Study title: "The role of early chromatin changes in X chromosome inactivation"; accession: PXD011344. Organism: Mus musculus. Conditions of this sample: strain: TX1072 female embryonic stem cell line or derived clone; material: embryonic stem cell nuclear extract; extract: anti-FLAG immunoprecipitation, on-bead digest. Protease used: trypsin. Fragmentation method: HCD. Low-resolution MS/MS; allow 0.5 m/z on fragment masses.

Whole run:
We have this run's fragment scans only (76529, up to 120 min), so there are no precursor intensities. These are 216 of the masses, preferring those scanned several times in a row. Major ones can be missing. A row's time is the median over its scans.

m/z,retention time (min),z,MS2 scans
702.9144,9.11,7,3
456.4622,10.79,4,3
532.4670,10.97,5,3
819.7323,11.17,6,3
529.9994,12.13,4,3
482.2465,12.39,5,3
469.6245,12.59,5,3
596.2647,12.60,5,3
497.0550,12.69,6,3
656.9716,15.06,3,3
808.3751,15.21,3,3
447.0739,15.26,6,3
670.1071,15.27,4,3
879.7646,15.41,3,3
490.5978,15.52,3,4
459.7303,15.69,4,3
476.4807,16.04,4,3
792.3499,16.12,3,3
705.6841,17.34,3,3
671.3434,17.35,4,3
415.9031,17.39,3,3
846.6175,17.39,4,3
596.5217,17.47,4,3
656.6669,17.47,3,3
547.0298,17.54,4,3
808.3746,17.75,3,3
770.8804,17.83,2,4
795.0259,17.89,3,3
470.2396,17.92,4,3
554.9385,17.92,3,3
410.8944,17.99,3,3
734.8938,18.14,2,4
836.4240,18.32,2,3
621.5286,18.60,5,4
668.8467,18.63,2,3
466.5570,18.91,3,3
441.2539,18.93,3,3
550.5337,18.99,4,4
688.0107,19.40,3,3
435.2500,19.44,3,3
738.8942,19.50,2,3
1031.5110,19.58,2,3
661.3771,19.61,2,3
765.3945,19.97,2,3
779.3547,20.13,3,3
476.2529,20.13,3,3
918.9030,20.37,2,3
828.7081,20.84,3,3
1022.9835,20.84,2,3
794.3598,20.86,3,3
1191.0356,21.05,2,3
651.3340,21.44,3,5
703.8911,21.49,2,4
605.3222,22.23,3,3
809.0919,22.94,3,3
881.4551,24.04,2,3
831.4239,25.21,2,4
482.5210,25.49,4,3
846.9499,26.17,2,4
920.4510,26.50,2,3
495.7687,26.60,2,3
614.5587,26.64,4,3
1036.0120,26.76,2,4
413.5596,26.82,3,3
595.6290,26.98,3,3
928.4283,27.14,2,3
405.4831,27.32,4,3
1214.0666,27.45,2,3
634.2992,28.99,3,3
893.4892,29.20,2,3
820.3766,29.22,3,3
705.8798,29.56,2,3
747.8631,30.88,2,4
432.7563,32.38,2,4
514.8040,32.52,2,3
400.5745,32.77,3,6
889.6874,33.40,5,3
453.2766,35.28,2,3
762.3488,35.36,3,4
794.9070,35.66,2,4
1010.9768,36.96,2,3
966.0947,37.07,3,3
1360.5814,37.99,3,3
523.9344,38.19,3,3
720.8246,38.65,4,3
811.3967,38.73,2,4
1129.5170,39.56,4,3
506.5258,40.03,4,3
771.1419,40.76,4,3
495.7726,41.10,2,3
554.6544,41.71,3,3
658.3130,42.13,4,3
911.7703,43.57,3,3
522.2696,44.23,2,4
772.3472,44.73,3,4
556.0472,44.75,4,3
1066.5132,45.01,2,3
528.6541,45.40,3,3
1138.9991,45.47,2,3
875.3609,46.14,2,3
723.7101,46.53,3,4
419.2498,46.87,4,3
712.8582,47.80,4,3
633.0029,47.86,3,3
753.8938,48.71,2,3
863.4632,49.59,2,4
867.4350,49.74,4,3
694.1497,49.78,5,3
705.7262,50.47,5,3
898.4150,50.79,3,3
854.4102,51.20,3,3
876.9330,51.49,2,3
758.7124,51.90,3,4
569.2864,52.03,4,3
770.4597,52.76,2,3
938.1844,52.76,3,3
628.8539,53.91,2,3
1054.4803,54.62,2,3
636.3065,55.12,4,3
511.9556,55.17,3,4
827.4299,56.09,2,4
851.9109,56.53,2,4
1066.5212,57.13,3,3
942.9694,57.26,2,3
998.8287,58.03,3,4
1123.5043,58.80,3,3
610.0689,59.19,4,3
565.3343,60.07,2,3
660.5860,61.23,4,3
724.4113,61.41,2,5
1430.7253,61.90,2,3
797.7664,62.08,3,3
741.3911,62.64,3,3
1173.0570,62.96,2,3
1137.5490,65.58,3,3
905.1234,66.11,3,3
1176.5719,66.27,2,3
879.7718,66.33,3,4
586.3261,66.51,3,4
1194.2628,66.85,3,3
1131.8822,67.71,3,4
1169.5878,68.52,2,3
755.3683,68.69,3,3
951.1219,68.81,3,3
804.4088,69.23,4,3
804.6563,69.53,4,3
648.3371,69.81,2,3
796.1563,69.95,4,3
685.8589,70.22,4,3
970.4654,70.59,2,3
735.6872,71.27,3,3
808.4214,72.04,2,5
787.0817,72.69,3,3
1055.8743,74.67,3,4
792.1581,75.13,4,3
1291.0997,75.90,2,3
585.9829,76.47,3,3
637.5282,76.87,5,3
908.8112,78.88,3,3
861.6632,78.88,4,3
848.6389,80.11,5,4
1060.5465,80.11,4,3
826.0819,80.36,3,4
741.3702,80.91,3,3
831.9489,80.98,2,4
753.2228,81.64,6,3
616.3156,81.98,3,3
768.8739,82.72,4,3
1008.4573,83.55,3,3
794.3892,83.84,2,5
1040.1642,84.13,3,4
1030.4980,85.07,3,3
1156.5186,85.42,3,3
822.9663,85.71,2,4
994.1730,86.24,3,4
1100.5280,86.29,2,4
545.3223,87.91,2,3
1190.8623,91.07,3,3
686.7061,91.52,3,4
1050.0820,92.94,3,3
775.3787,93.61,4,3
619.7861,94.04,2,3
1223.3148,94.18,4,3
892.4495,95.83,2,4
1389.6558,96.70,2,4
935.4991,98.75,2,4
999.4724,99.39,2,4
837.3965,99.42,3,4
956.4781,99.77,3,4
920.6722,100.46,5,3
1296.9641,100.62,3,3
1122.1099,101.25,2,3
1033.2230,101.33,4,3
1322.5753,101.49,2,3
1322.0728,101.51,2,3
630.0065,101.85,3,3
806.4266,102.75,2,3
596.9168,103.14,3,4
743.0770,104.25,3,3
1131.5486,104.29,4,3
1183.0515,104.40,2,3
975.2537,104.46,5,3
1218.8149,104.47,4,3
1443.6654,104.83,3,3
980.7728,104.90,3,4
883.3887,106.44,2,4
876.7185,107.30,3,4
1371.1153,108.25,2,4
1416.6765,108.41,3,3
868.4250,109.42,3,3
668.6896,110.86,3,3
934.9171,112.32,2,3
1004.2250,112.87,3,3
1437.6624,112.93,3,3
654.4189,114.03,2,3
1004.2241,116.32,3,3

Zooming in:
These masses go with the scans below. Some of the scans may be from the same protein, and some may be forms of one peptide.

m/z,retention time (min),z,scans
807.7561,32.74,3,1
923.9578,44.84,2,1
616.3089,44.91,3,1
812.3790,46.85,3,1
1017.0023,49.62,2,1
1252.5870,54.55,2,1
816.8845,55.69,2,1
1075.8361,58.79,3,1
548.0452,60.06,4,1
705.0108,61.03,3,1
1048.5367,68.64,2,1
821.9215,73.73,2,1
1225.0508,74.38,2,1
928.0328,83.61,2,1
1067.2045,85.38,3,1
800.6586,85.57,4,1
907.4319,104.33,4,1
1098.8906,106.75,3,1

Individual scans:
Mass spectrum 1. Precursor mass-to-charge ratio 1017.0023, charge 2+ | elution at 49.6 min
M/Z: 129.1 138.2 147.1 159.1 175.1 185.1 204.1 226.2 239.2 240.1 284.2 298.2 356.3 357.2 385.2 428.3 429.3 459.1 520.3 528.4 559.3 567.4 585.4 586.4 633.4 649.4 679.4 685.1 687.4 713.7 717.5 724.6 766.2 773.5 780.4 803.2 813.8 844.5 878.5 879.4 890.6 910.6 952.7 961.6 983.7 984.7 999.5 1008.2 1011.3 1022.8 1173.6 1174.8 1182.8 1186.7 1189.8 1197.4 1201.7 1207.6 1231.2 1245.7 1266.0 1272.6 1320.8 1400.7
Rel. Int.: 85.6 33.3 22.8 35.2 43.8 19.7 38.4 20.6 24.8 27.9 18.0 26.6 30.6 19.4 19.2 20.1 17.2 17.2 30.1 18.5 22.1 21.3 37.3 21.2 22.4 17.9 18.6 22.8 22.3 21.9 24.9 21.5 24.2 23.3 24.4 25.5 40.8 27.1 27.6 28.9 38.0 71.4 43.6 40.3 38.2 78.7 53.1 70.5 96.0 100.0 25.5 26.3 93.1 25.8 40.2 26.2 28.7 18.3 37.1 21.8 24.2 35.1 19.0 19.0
Best hit: FEKDIQAEIDAHNDIFK
Confidence in the match: near certain
Close rivals: none found
Assigned peaks:
ion	m/z
y1	147.1
y6	773.5
y7	844.5
y10	1201.7
y11	1272.6
y12	1400.7
y15++	879.4
b4	520.3
b5	633.4
b8	961.6
b10	1189.8
y1-H2O	129.1
p-H2O++	1008.2

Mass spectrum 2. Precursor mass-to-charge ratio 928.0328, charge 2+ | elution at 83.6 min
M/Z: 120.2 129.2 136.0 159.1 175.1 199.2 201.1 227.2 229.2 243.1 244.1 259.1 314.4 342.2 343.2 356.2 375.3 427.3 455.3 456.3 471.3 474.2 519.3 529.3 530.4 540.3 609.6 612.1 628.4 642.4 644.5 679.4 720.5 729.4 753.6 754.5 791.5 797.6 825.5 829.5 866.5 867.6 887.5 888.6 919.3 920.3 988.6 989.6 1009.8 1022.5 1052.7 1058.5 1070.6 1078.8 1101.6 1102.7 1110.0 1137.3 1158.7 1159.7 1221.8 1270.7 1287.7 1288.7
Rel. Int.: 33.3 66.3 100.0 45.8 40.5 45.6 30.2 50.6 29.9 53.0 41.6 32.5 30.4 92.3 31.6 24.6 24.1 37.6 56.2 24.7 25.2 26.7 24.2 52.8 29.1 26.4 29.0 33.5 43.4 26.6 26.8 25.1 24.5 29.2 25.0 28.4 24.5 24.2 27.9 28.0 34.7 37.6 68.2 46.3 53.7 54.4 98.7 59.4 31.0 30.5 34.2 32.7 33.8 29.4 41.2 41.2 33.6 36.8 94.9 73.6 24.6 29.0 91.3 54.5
Best hit: LLDLLEGLTGTSLPKER
Confidence in the match: near certain
Close rivals: none found
Assigned peaks:
ion	m/z
y1	175.1
y4	529.3
y5	642.4
y6	729.4
y8	887.5
y9	988.6
y10	1101.6
y11	1158.7
y12	1287.7
y12++	644.5
b2	227.2
b3	342.2
b4	455.3
b7	754.5
b8	867.6
y12-NH3	1270.7
b6-H2O	679.4
a2	199.2
a3	314.4
a4	427.3
a5	540.3
p-H2O++	919.3
y8 13C	888.6
y9 13C	989.6
y11 13C	1159.7
y12 13C	1288.7

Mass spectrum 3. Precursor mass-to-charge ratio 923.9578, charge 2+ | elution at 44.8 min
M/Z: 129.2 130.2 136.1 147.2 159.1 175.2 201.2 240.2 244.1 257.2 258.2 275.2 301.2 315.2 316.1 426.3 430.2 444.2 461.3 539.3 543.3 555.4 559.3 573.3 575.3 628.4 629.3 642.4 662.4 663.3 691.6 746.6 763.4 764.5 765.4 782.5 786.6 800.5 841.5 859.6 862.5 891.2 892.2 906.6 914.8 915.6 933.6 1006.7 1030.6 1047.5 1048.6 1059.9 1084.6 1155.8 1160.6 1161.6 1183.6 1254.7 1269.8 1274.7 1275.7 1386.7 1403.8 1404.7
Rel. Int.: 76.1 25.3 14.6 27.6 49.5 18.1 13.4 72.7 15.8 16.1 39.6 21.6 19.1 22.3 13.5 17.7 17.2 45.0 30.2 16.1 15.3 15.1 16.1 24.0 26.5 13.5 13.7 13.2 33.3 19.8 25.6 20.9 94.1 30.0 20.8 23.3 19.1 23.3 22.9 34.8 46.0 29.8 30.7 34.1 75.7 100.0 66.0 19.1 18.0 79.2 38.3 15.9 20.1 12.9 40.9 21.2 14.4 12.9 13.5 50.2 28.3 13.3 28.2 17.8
Best hit: EKWENLNAVTSNWQK
Confidence in the match: near certain
Close rivals: none found
Assigned peaks:
ion	m/z
y1	147.2
y2	275.2
y3	461.3
y4	575.3
y5	662.4
y6	763.4
y7	862.5
y8	933.6
y9	1047.5
y10	1160.6
y11	1274.7
y12	1403.8
y14++	859.6
b2	258.2
b3	444.2
b4	573.3
b6	800.5
b9	1084.6
b12	1386.7
y1-H2O	129.2
y2-H2O	257.2
y9-NH3	1030.6
b2-H2O	240.2
b3-H2O	426.3
b4-H2O	555.4
b6-H2O	782.5
b11-H2O	1254.7
p-H2O++	914.8
imm W	159.1
y6 13C	764.5
y9 13C	1048.6
y10 13C	1161.6
y11 13C	1275.7
y12 13C	1404.7

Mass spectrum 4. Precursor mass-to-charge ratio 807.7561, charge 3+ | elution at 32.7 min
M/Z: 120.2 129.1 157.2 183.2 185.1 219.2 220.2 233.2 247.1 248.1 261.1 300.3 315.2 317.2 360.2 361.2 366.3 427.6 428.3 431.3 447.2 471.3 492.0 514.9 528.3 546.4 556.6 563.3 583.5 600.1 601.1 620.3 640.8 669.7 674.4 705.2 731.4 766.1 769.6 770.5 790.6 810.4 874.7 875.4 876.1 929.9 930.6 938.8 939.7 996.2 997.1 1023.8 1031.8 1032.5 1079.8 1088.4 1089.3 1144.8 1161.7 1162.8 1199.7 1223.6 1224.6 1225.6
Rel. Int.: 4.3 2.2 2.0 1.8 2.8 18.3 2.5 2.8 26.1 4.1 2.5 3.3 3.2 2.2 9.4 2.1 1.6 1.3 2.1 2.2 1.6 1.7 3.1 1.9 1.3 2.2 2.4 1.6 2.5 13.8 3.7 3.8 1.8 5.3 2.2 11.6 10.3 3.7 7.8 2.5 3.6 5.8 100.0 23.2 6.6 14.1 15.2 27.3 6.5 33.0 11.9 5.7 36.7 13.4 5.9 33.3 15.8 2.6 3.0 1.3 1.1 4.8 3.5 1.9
Best hit: VFLADQPIEAPEEPRRNPQSK
Confidence in the match: near certain
Close rivals: none found
Assigned peaks:
ion	m/z
y8++	492.0
y11++	669.7
y12++	705.2
y15++	874.7
y16++	938.8
y17++	996.2
y18++	1031.8
y19++	1088.4
y20++	1161.7
b2	247.1
b3	360.2
b4	431.3
b5	546.4
b6	674.4
y1-H2O	129.1
y10-NH3	1223.6
a2	219.2
y16-H2O++ or y16-NH3++	929.9
imm F	120.2
b3 13C	361.2
y10-NH3 13C	1224.6

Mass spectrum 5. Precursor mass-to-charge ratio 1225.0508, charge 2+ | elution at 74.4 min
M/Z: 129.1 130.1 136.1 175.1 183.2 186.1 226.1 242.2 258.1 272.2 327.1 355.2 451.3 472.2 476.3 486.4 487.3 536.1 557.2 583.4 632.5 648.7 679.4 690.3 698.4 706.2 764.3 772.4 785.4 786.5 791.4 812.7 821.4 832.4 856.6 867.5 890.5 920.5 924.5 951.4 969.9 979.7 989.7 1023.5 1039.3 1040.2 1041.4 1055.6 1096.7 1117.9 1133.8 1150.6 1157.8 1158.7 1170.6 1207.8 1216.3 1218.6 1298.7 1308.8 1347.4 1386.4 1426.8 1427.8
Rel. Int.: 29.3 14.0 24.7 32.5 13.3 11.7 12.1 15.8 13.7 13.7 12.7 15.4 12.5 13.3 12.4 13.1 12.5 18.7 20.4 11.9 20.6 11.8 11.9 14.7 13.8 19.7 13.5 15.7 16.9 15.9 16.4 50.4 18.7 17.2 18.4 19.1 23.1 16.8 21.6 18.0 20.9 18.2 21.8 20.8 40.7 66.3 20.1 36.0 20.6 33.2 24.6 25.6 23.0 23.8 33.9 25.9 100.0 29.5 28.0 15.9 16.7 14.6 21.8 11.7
Best hit: EAGDVCYADVQKDGMGMVEYLR
Confidence in the match: near certain
Close rivals: none found
Assigned peaks:
ion	m/z
y1	175.1
y3	451.3
y5	679.4
y7	867.5
y9	1055.6
y10	1170.6
y11	1298.7
y12	1426.8
y15++	856.6
y17++	989.7
y18++	1039.3
y19++	1096.7
b3	258.1
b5	472.2
b9	924.5
b10	1023.5
b2-H2O	183.2
b4-H2O	355.2
b6-H2O	557.2
b8-H2O	791.4
p-H2O++	1216.3
imm Y	136.1
y12 13C	1427.8

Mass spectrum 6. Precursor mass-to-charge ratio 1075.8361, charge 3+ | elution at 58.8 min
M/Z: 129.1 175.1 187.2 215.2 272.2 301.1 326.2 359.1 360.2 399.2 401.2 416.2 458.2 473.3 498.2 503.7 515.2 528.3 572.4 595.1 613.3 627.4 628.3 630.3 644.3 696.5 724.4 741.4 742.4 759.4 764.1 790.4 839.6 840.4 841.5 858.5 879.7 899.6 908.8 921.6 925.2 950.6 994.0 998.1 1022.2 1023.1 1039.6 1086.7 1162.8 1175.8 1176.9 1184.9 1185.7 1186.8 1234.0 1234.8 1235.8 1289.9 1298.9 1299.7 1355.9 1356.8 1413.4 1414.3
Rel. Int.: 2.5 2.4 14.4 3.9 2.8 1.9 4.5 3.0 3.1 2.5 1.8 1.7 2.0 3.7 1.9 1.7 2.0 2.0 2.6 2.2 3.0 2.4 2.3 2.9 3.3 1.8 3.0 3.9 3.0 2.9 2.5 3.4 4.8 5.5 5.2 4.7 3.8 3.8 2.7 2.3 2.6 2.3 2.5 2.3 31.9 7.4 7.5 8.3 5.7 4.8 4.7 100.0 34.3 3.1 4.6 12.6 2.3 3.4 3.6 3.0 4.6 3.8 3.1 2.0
Best hit: TIGENDEVPVEPESDSGDEEEEGPIVLGRK
Confidence in the match: near certain
Close rivals: none found
Assigned peaks:
ion	m/z
y3	360.2
y4	473.3
y5	572.4
y8	839.6
y19++	1022.2
y20++	1086.7
y22++	1184.9
y24++	1298.9
y26++	1413.4
b2	215.2
b3	272.2
b4	401.2
b5	515.2
b6	630.3
b7	759.4
b8	858.5
y1-H2O	129.1
y9-H2O	950.6
b6-NH3	613.3
b7-H2O	741.4
b8-H2O	840.4
a2	187.2

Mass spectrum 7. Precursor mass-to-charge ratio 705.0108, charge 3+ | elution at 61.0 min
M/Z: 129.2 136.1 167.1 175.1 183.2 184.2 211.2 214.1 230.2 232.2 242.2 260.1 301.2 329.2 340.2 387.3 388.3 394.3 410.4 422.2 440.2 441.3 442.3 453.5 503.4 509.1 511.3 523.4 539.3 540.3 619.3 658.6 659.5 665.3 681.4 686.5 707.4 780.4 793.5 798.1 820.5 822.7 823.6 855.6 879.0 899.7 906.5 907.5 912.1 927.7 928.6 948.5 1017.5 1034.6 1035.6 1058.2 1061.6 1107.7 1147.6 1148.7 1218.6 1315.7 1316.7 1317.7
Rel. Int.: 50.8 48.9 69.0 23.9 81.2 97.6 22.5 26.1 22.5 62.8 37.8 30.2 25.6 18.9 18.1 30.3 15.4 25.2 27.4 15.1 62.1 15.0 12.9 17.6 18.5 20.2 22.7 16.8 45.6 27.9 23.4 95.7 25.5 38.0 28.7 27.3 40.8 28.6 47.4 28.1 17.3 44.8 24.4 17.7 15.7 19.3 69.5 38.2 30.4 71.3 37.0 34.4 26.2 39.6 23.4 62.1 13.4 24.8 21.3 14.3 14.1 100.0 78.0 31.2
Best hit: QMPIGGDVPALQLQYDHCK
Confidence in the match: near certain
Close rivals: none found
Assigned peaks:
ion	m/z
y3	387.3
y5	665.3
y6	793.5
y7	906.5
y8	1034.6
y9	1147.6
y10	1218.6
y11	1315.7
y11++	658.6
y15++	822.7
y16++	879.0
y17++	927.7
b2	260.1
y1-H2O	129.2
y8-NH3	1017.5
b2-H2O	242.2
b3-NH3	340.2
b7-H2O	681.4
b8-H2O	780.4
b11-H2O	1061.6
a3	329.2
a2 or y2-H2O	232.2
imm Y	136.1
y7 13C	907.5
y8 13C	1035.6
y9 13C	1148.7
y11 13C	1316.7

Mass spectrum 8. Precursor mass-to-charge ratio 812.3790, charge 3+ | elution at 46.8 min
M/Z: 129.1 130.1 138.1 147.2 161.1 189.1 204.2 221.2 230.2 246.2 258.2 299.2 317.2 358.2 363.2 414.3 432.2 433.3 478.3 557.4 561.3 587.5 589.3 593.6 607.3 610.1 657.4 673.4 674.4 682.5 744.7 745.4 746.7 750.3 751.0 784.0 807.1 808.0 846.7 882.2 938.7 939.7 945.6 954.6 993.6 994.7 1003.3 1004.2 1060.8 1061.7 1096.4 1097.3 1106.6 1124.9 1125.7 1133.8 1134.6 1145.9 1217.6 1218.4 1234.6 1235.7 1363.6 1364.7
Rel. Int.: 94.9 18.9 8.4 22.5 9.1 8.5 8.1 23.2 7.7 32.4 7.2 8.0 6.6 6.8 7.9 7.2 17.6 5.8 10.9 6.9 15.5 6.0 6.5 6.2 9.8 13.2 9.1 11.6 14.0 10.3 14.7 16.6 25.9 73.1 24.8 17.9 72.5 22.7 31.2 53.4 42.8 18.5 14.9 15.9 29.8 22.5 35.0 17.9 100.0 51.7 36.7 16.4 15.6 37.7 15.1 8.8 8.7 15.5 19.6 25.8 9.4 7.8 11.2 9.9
Best hit: not identified

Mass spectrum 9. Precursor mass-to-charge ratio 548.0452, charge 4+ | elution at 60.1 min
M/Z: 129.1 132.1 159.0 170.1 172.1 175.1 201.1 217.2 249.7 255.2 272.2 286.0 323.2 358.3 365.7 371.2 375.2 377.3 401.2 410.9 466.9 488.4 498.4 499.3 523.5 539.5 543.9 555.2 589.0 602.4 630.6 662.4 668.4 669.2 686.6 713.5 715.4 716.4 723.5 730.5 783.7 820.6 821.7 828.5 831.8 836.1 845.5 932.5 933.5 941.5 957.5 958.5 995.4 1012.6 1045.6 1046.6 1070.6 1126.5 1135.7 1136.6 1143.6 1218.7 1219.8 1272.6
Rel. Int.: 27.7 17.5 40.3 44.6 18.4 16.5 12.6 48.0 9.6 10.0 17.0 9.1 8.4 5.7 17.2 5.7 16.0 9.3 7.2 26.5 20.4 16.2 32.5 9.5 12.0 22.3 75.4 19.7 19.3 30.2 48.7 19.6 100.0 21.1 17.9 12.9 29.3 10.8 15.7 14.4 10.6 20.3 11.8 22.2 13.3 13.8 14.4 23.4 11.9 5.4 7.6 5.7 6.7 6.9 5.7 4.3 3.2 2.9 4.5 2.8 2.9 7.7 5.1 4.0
Best hit: WLNRAELEMLSDKNLSLR via the M+1 peak
Confidence in the match: near certain
Close rivals: none found
Assigned peaks:
ion	m/z
y1	175.1
y3	375.2
y4	488.4
y5	602.4
y6	730.5
y6++	365.7
y7	845.5
y8	932.5
y8++	466.9
y9	1045.6
y9++	523.5
y10++	589.0
y16+++	630.6
y17+++	668.4
b4++	286.0
b8	1012.6
b9	1143.6
y3-NH3	358.3
y6-NH3	713.5
y7-NH3	828.5
b8-NH3	995.4
b9-NH3	1126.5
a2	272.2
imm W	159.0
y8 13C	933.5
y9 13C	1046.6

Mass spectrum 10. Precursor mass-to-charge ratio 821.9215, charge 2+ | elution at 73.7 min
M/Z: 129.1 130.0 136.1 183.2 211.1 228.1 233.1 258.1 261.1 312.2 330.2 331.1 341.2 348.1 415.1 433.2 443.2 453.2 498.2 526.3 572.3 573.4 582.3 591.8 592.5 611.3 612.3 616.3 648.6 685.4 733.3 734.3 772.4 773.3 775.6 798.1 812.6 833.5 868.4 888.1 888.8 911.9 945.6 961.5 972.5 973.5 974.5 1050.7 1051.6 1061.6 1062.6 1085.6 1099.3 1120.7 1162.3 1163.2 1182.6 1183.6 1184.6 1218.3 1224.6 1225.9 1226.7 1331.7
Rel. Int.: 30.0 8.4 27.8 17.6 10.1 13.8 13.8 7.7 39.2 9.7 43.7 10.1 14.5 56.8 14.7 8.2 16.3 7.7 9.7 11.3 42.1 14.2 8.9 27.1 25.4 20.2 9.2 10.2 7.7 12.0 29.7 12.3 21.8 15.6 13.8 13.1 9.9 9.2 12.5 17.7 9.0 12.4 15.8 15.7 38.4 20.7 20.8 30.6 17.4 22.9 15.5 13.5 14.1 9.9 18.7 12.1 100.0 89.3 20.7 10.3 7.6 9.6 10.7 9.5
Best hit: MESLPLGDDLPSLQK
Confidence in the match: near certain
Close rivals: none found
Assigned peaks:
ion	m/z
y5	572.3
y6	685.4
y9	972.5
y10	1085.6
y11	1182.6
y11++	591.8
y12++	648.6
b2	261.1
b3	348.1
y1-H2O	129.1
y2-NH3	258.1
b3-H2O	330.2
b4-H2O	443.2
a2	233.1
a4	433.2
y5 13C	573.4
y9 13C	973.5
y11 13C	1183.6

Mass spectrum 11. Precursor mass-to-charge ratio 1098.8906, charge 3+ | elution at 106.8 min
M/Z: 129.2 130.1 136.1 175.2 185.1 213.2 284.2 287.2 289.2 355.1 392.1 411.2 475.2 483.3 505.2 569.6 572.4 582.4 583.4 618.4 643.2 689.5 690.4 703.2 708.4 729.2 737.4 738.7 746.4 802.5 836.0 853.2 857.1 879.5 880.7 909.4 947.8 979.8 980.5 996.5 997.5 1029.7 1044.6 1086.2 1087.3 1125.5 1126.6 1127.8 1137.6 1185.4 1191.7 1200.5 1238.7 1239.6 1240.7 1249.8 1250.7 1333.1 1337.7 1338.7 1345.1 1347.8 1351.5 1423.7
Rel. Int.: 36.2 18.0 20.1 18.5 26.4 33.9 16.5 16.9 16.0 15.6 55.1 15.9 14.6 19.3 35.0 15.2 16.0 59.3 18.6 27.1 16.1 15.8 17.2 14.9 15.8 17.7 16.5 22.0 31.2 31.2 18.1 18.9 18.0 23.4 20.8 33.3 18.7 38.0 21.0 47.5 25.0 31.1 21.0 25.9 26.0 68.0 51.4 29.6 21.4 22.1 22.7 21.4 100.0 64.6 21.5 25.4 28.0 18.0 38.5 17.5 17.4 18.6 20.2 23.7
Best hit: LVAAKVPSGGQELTSEFNEVLESYQLLCNR
Confidence in the match: near certain
Close rivals: none found
Assigned peaks:
ion	m/z
y1	175.2
y2	289.2
y3	392.1
y4	505.2
y5	618.4
y6	746.4
y7	909.4
y8	996.5
y9	1125.5
y10	1238.7
y11	1337.7
b2	213.2
b3	284.2
b4	355.1
b5	483.3
b6	582.4
b12	1137.6
b12++	569.6
b13	1250.7
b19++	979.8
a2	185.1
a11	980.5
imm Y	136.1
b6 13C	583.4
y8 13C	997.5
y9 13C	1126.6
y10 13C	1239.6
y11 13C	1338.7

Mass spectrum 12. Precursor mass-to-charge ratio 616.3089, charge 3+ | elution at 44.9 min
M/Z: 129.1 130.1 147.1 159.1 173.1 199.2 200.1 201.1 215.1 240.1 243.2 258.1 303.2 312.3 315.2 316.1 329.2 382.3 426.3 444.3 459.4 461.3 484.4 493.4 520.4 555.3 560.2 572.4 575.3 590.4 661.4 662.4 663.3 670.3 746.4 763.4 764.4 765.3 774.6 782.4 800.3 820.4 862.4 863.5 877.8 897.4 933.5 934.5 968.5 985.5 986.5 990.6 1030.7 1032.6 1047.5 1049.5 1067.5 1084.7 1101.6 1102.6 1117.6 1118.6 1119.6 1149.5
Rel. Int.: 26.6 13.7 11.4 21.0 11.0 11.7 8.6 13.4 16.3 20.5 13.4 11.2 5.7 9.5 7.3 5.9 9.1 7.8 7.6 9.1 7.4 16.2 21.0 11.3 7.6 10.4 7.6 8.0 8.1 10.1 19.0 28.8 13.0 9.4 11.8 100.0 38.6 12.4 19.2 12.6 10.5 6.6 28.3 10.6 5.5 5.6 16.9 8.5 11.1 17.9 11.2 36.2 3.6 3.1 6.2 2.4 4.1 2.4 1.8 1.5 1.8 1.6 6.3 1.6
Same neutral mass as scan 3, in a different charge state and at about the same time. Recurring here: scan 3's y1, y3, y4, y5, y6, y7, y8 and y9.
Best hit: EKWENLNAVTSNWQK
Confidence in the match: near certain
Close rivals: none found
Assigned peaks:
ion	m/z
y1	147.1
y3	461.3
y4	575.3
y5	662.4
y6	763.4
y6++	382.3
y7	862.4
y8	933.5
y9	1047.5
b2	258.1
b3	444.3
b6	800.3
b8	985.5
b8++	493.4
b9	1084.7
y1-H2O	129.1
y6-NH3	746.4
b2-H2O	240.1
b3-H2O	426.3
b4-H2O	555.3
b5-NH3	670.3
b6-H2O	782.4
b7-NH3	897.4
b8-NH3	968.5
b8-H2O++	484.4
b9-NH3	1067.5
imm W	159.1
y5 13C	663.3
y6 13C	764.4
y7 13C	863.5
y8 13C	934.5
b8 13C	986.5

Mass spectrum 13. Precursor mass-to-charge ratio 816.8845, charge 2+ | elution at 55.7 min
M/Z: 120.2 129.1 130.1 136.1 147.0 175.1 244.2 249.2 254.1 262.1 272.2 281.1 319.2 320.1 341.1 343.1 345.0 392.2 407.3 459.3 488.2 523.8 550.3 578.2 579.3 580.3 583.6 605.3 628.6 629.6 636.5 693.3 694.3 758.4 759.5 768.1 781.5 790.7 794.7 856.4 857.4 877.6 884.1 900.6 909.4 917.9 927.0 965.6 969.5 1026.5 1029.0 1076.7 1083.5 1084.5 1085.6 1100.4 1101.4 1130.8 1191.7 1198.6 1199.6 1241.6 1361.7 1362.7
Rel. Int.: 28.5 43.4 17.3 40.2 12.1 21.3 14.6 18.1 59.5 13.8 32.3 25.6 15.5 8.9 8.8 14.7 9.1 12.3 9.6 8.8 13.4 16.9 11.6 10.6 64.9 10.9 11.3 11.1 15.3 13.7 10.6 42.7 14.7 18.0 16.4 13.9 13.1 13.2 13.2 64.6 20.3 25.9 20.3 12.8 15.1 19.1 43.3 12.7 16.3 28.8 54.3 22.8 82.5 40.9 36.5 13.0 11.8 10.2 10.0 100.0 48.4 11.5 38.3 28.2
Best hit: ASLYDGGLYNPYGSR
Confidence in the match: near certain
Close rivals: none found
Assigned peaks:
ion	m/z
y1	175.1
y2	262.1
y3	319.2
y5	579.3
y6	693.3
y7	856.4
y8	969.5
y9	1026.5
y10	1083.5
y11	1198.6
y12	1361.7
y14++	781.5
b3	272.2
b5	550.3
b3-H2O	254.1
a4	407.3
a3 or y2-H2O	244.2
imm Y	136.1
y5 13C	580.3
y6 13C	694.3
y7 13C	857.4
y10 13C	1084.5
y11 13C	1199.6
y12 13C	1362.7

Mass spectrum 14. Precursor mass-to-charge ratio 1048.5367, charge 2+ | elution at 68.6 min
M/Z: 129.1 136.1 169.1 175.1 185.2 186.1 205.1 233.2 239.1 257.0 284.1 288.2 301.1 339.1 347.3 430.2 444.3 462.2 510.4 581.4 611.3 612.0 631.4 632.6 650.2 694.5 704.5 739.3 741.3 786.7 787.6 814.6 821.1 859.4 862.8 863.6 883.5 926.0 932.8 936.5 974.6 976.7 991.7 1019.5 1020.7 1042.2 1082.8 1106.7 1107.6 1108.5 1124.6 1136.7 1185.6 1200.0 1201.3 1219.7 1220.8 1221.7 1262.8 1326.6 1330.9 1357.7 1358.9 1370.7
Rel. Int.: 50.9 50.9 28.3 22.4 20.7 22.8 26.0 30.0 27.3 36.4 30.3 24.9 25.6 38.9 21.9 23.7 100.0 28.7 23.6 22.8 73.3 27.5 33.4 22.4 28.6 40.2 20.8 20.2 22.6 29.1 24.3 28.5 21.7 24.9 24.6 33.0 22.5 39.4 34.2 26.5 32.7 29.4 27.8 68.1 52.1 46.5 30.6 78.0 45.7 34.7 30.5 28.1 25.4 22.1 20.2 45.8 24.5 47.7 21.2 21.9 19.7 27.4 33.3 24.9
Best hit: TMNDLSSQLSPLDLHPSLK
Confidence in the match: near certain
Close rivals: none found
Assigned peaks:
ion	m/z
y4	444.3
y5	581.4
y6	694.5
y9	1019.5
y9++	510.4
y10	1106.7
y11	1219.7
y17++	932.8
b2	233.2
b4	462.2
y1-H2O	129.1
b8-H2O	859.4
a2	205.1
y3 or b3	347.3
y9 13C	1020.7
y10 13C	1107.6
y11 13C	1220.8

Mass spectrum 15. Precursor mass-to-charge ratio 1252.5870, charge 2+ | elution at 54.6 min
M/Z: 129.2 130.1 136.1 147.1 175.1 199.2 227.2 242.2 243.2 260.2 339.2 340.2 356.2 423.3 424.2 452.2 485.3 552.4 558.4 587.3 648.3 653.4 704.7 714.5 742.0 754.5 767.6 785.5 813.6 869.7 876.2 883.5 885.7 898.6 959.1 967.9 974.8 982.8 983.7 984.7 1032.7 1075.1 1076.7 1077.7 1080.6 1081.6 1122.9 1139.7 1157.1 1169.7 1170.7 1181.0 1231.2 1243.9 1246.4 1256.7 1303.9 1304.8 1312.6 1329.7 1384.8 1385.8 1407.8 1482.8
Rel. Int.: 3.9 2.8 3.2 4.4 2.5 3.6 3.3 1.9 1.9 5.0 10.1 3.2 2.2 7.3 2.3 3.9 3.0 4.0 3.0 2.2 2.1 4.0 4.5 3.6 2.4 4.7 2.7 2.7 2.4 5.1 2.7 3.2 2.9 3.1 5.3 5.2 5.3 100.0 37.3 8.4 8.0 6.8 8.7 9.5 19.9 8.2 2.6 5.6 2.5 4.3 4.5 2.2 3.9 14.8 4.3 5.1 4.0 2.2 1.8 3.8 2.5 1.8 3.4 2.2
Best hit: LLEEYSGDDTRNVEETTEYLK
Confidence in the match: near certain
Close rivals: none found
Assigned peaks:
ion	m/z
y1	147.1
y2	260.2
y3	423.3
y4	552.4
y5	653.4
y6	754.5
y7	883.5
y12	1482.8
y12++	742.0
y15++	885.7
y18++	1075.1
y19++	1139.7
b2	227.2
b3	356.2
b4	485.3
b5	648.3
y1-H2O	129.2
y2-H2O	242.2
b3-NH3	339.2
b18-H2O++	1032.7
a2	199.2
p-H2O++	1243.9
imm Y	136.1
y3 13C	424.2

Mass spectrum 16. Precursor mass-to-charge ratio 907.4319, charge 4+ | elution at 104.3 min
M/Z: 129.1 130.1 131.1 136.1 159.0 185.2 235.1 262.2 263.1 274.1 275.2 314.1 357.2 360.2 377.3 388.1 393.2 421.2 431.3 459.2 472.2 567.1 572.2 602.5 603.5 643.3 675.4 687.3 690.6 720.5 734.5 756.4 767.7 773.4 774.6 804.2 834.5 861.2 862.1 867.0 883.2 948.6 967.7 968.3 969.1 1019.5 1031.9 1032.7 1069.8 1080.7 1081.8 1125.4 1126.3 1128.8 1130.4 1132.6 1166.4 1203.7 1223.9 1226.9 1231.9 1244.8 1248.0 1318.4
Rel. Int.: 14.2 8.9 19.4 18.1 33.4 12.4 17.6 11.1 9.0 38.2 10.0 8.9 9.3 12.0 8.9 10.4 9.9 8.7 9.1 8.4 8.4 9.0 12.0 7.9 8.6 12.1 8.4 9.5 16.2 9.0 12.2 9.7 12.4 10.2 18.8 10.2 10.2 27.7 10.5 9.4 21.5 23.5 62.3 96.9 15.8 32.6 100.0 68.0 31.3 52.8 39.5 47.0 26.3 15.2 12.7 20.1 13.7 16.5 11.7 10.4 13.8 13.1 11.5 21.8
Best hit: SADFNPDFVFTEKEGMYDGSWALADVMSQLKK
Confidence in the match: very likely
Close rivals: none found
Assigned peaks:
ion	m/z
y2	275.2
y5	603.5
y6	734.5
y8	948.6
y9	1019.5
y10	1132.6
y11	1203.7
y11++	602.5
y27+++	1031.9
y28+++	1069.8
b3	274.1
b4	421.2
b22++	1248.0
y1-H2O	129.1
a2	131.1
a4	393.2
imm Y	136.1

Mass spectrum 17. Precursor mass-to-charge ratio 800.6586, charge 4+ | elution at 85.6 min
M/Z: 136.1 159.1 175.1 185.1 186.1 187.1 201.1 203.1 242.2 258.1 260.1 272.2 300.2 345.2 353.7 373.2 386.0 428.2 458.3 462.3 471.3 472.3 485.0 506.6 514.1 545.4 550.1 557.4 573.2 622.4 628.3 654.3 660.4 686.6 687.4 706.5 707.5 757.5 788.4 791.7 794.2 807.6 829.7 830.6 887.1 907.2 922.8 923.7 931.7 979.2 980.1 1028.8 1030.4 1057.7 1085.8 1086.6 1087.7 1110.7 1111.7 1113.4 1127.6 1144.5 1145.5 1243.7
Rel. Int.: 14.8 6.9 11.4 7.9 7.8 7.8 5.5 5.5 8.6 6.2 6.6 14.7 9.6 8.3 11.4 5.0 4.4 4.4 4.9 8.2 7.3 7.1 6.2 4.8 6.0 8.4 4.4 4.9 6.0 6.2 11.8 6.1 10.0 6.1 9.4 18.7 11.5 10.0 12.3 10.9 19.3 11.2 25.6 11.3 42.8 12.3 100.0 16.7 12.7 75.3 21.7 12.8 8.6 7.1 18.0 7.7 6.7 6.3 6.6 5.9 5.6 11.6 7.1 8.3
Best hit: WLQEAETTANVLADASQRENALQDSVLAR
Confidence in the match: near certain
Close rivals: none found
Assigned peaks:
ion	m/z
y1	175.1
y4	458.3
y5	545.4
y6	660.4
y7	788.4
y14++	794.2
y15++	829.7
y16++	887.1
y17++	922.8
y18++	979.2
y19++	1028.8
y20++	1085.8
b2	300.2
b3	428.2
b4	557.4
b5	628.3
b9	1030.4
b10	1144.5
b11	1243.7
b15++	807.6
b19++	1057.7
b10-NH3	1127.6
a2	272.2
b10 13C	1145.5

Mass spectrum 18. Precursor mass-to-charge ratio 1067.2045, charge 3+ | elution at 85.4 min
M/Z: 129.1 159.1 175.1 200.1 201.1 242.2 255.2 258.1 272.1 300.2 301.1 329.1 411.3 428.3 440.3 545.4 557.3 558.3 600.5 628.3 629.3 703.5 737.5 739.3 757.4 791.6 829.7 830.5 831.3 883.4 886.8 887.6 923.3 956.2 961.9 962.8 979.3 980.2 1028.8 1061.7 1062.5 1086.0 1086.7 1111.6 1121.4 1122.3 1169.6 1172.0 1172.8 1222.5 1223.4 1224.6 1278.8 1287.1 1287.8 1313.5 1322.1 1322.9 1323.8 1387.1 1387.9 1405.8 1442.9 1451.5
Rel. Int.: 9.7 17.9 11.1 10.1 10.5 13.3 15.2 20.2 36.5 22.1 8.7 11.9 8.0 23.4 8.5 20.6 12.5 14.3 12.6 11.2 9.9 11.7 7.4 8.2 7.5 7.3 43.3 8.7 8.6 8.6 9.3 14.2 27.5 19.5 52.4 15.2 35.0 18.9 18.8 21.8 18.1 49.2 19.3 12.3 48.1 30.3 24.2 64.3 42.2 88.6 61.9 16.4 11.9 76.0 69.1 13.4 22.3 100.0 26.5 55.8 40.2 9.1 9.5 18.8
The same neutral mass as scan 17, in a different charge state and at about the same time. Shared peaks include scan 17's b5, y1, y5, y15++, y16++, y18++, y19++ and y20++.
Best hit: WLQEAETTANVLADASQRENALQDSVLAR
Confidence in the match: near certain
Close rivals: none found
Assigned peaks:
ion	m/z
y1	175.1
y5	545.4
y10	1086.7
y15++	829.7
y16++	886.8
y18++	979.3
y19++	1028.8
y20++	1086.0
y21++	1121.4
y22++	1172.0
y23++	1222.5
y24++	1287.1
y25++	1322.1
y26++	1387.1
b2	300.2
b3	428.3
b4	557.3
b5	628.3
b6	757.4
y4-H2O	440.3
b3-NH3	411.3
b6-H2O	739.3
a2	272.1
a7	830.5
imm W	159.1

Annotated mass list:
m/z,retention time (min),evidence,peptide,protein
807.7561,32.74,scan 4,VFLADQPIEAPEEPRRNPQSK,Utrn
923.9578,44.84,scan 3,EKWENLNAVTSNWQK,Utrn
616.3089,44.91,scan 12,EKWENLNAVTSNWQK,Utrn
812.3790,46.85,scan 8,unknown,-
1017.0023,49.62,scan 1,FEKDIQAEIDAHNDIFK,a variant or close relative of Utrn
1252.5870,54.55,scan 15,LLEEYSGDDTRNVEETTEYLK,Utrn
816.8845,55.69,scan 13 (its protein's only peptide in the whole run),ASLYDGGLYNPYGSR,Lrrfip2 (rests on one peptide)
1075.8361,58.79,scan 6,TIGENDEVPVEPESDSGDEEEEGPIVLGRK,Ddx27
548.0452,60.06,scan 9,WLNRAELEMLSDKNLSLR via the M+1 peak,Utrn
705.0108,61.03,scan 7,QMPIGGDVPALQLQYDHCK,Utrn
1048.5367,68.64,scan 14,TMNDLSSQLSPLDLHPSLK,Utrn
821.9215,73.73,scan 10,MESLPLGDDLPSLQK,Utrn
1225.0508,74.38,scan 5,EAGDVCYADVQKDGMGMVEYLR,Srsf9
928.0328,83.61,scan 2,LLDLLEGLTGTSLPKER,Utrn
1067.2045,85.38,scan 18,WLQEAETTANVLADASQRENALQDSVLAR,Utrn
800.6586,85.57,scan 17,WLQEAETTANVLADASQRENALQDSVLAR,Utrn
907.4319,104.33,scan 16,SADFNPDFVFTEKEGMYDGSWALADVMSQLKK,Ddx27
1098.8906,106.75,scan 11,LVAAKVPSGGQELTSEFNEVLESYQLLCNR,Utrn

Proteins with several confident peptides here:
- Scans 1, 2, 3, 4, 7, 9, 10, 11, 12, 14, 15, 17 and 18: 11 peptides of Utrophin (Utrn, E9Q6R7) or of its close relatives.
- Scans 6 and 16: 2 peptides of Probable ATP-dependent RNA helicase DDX27 (Ddx27, Q921N6). These scans cover residues 10-39 and 48-79 of its 760 residues.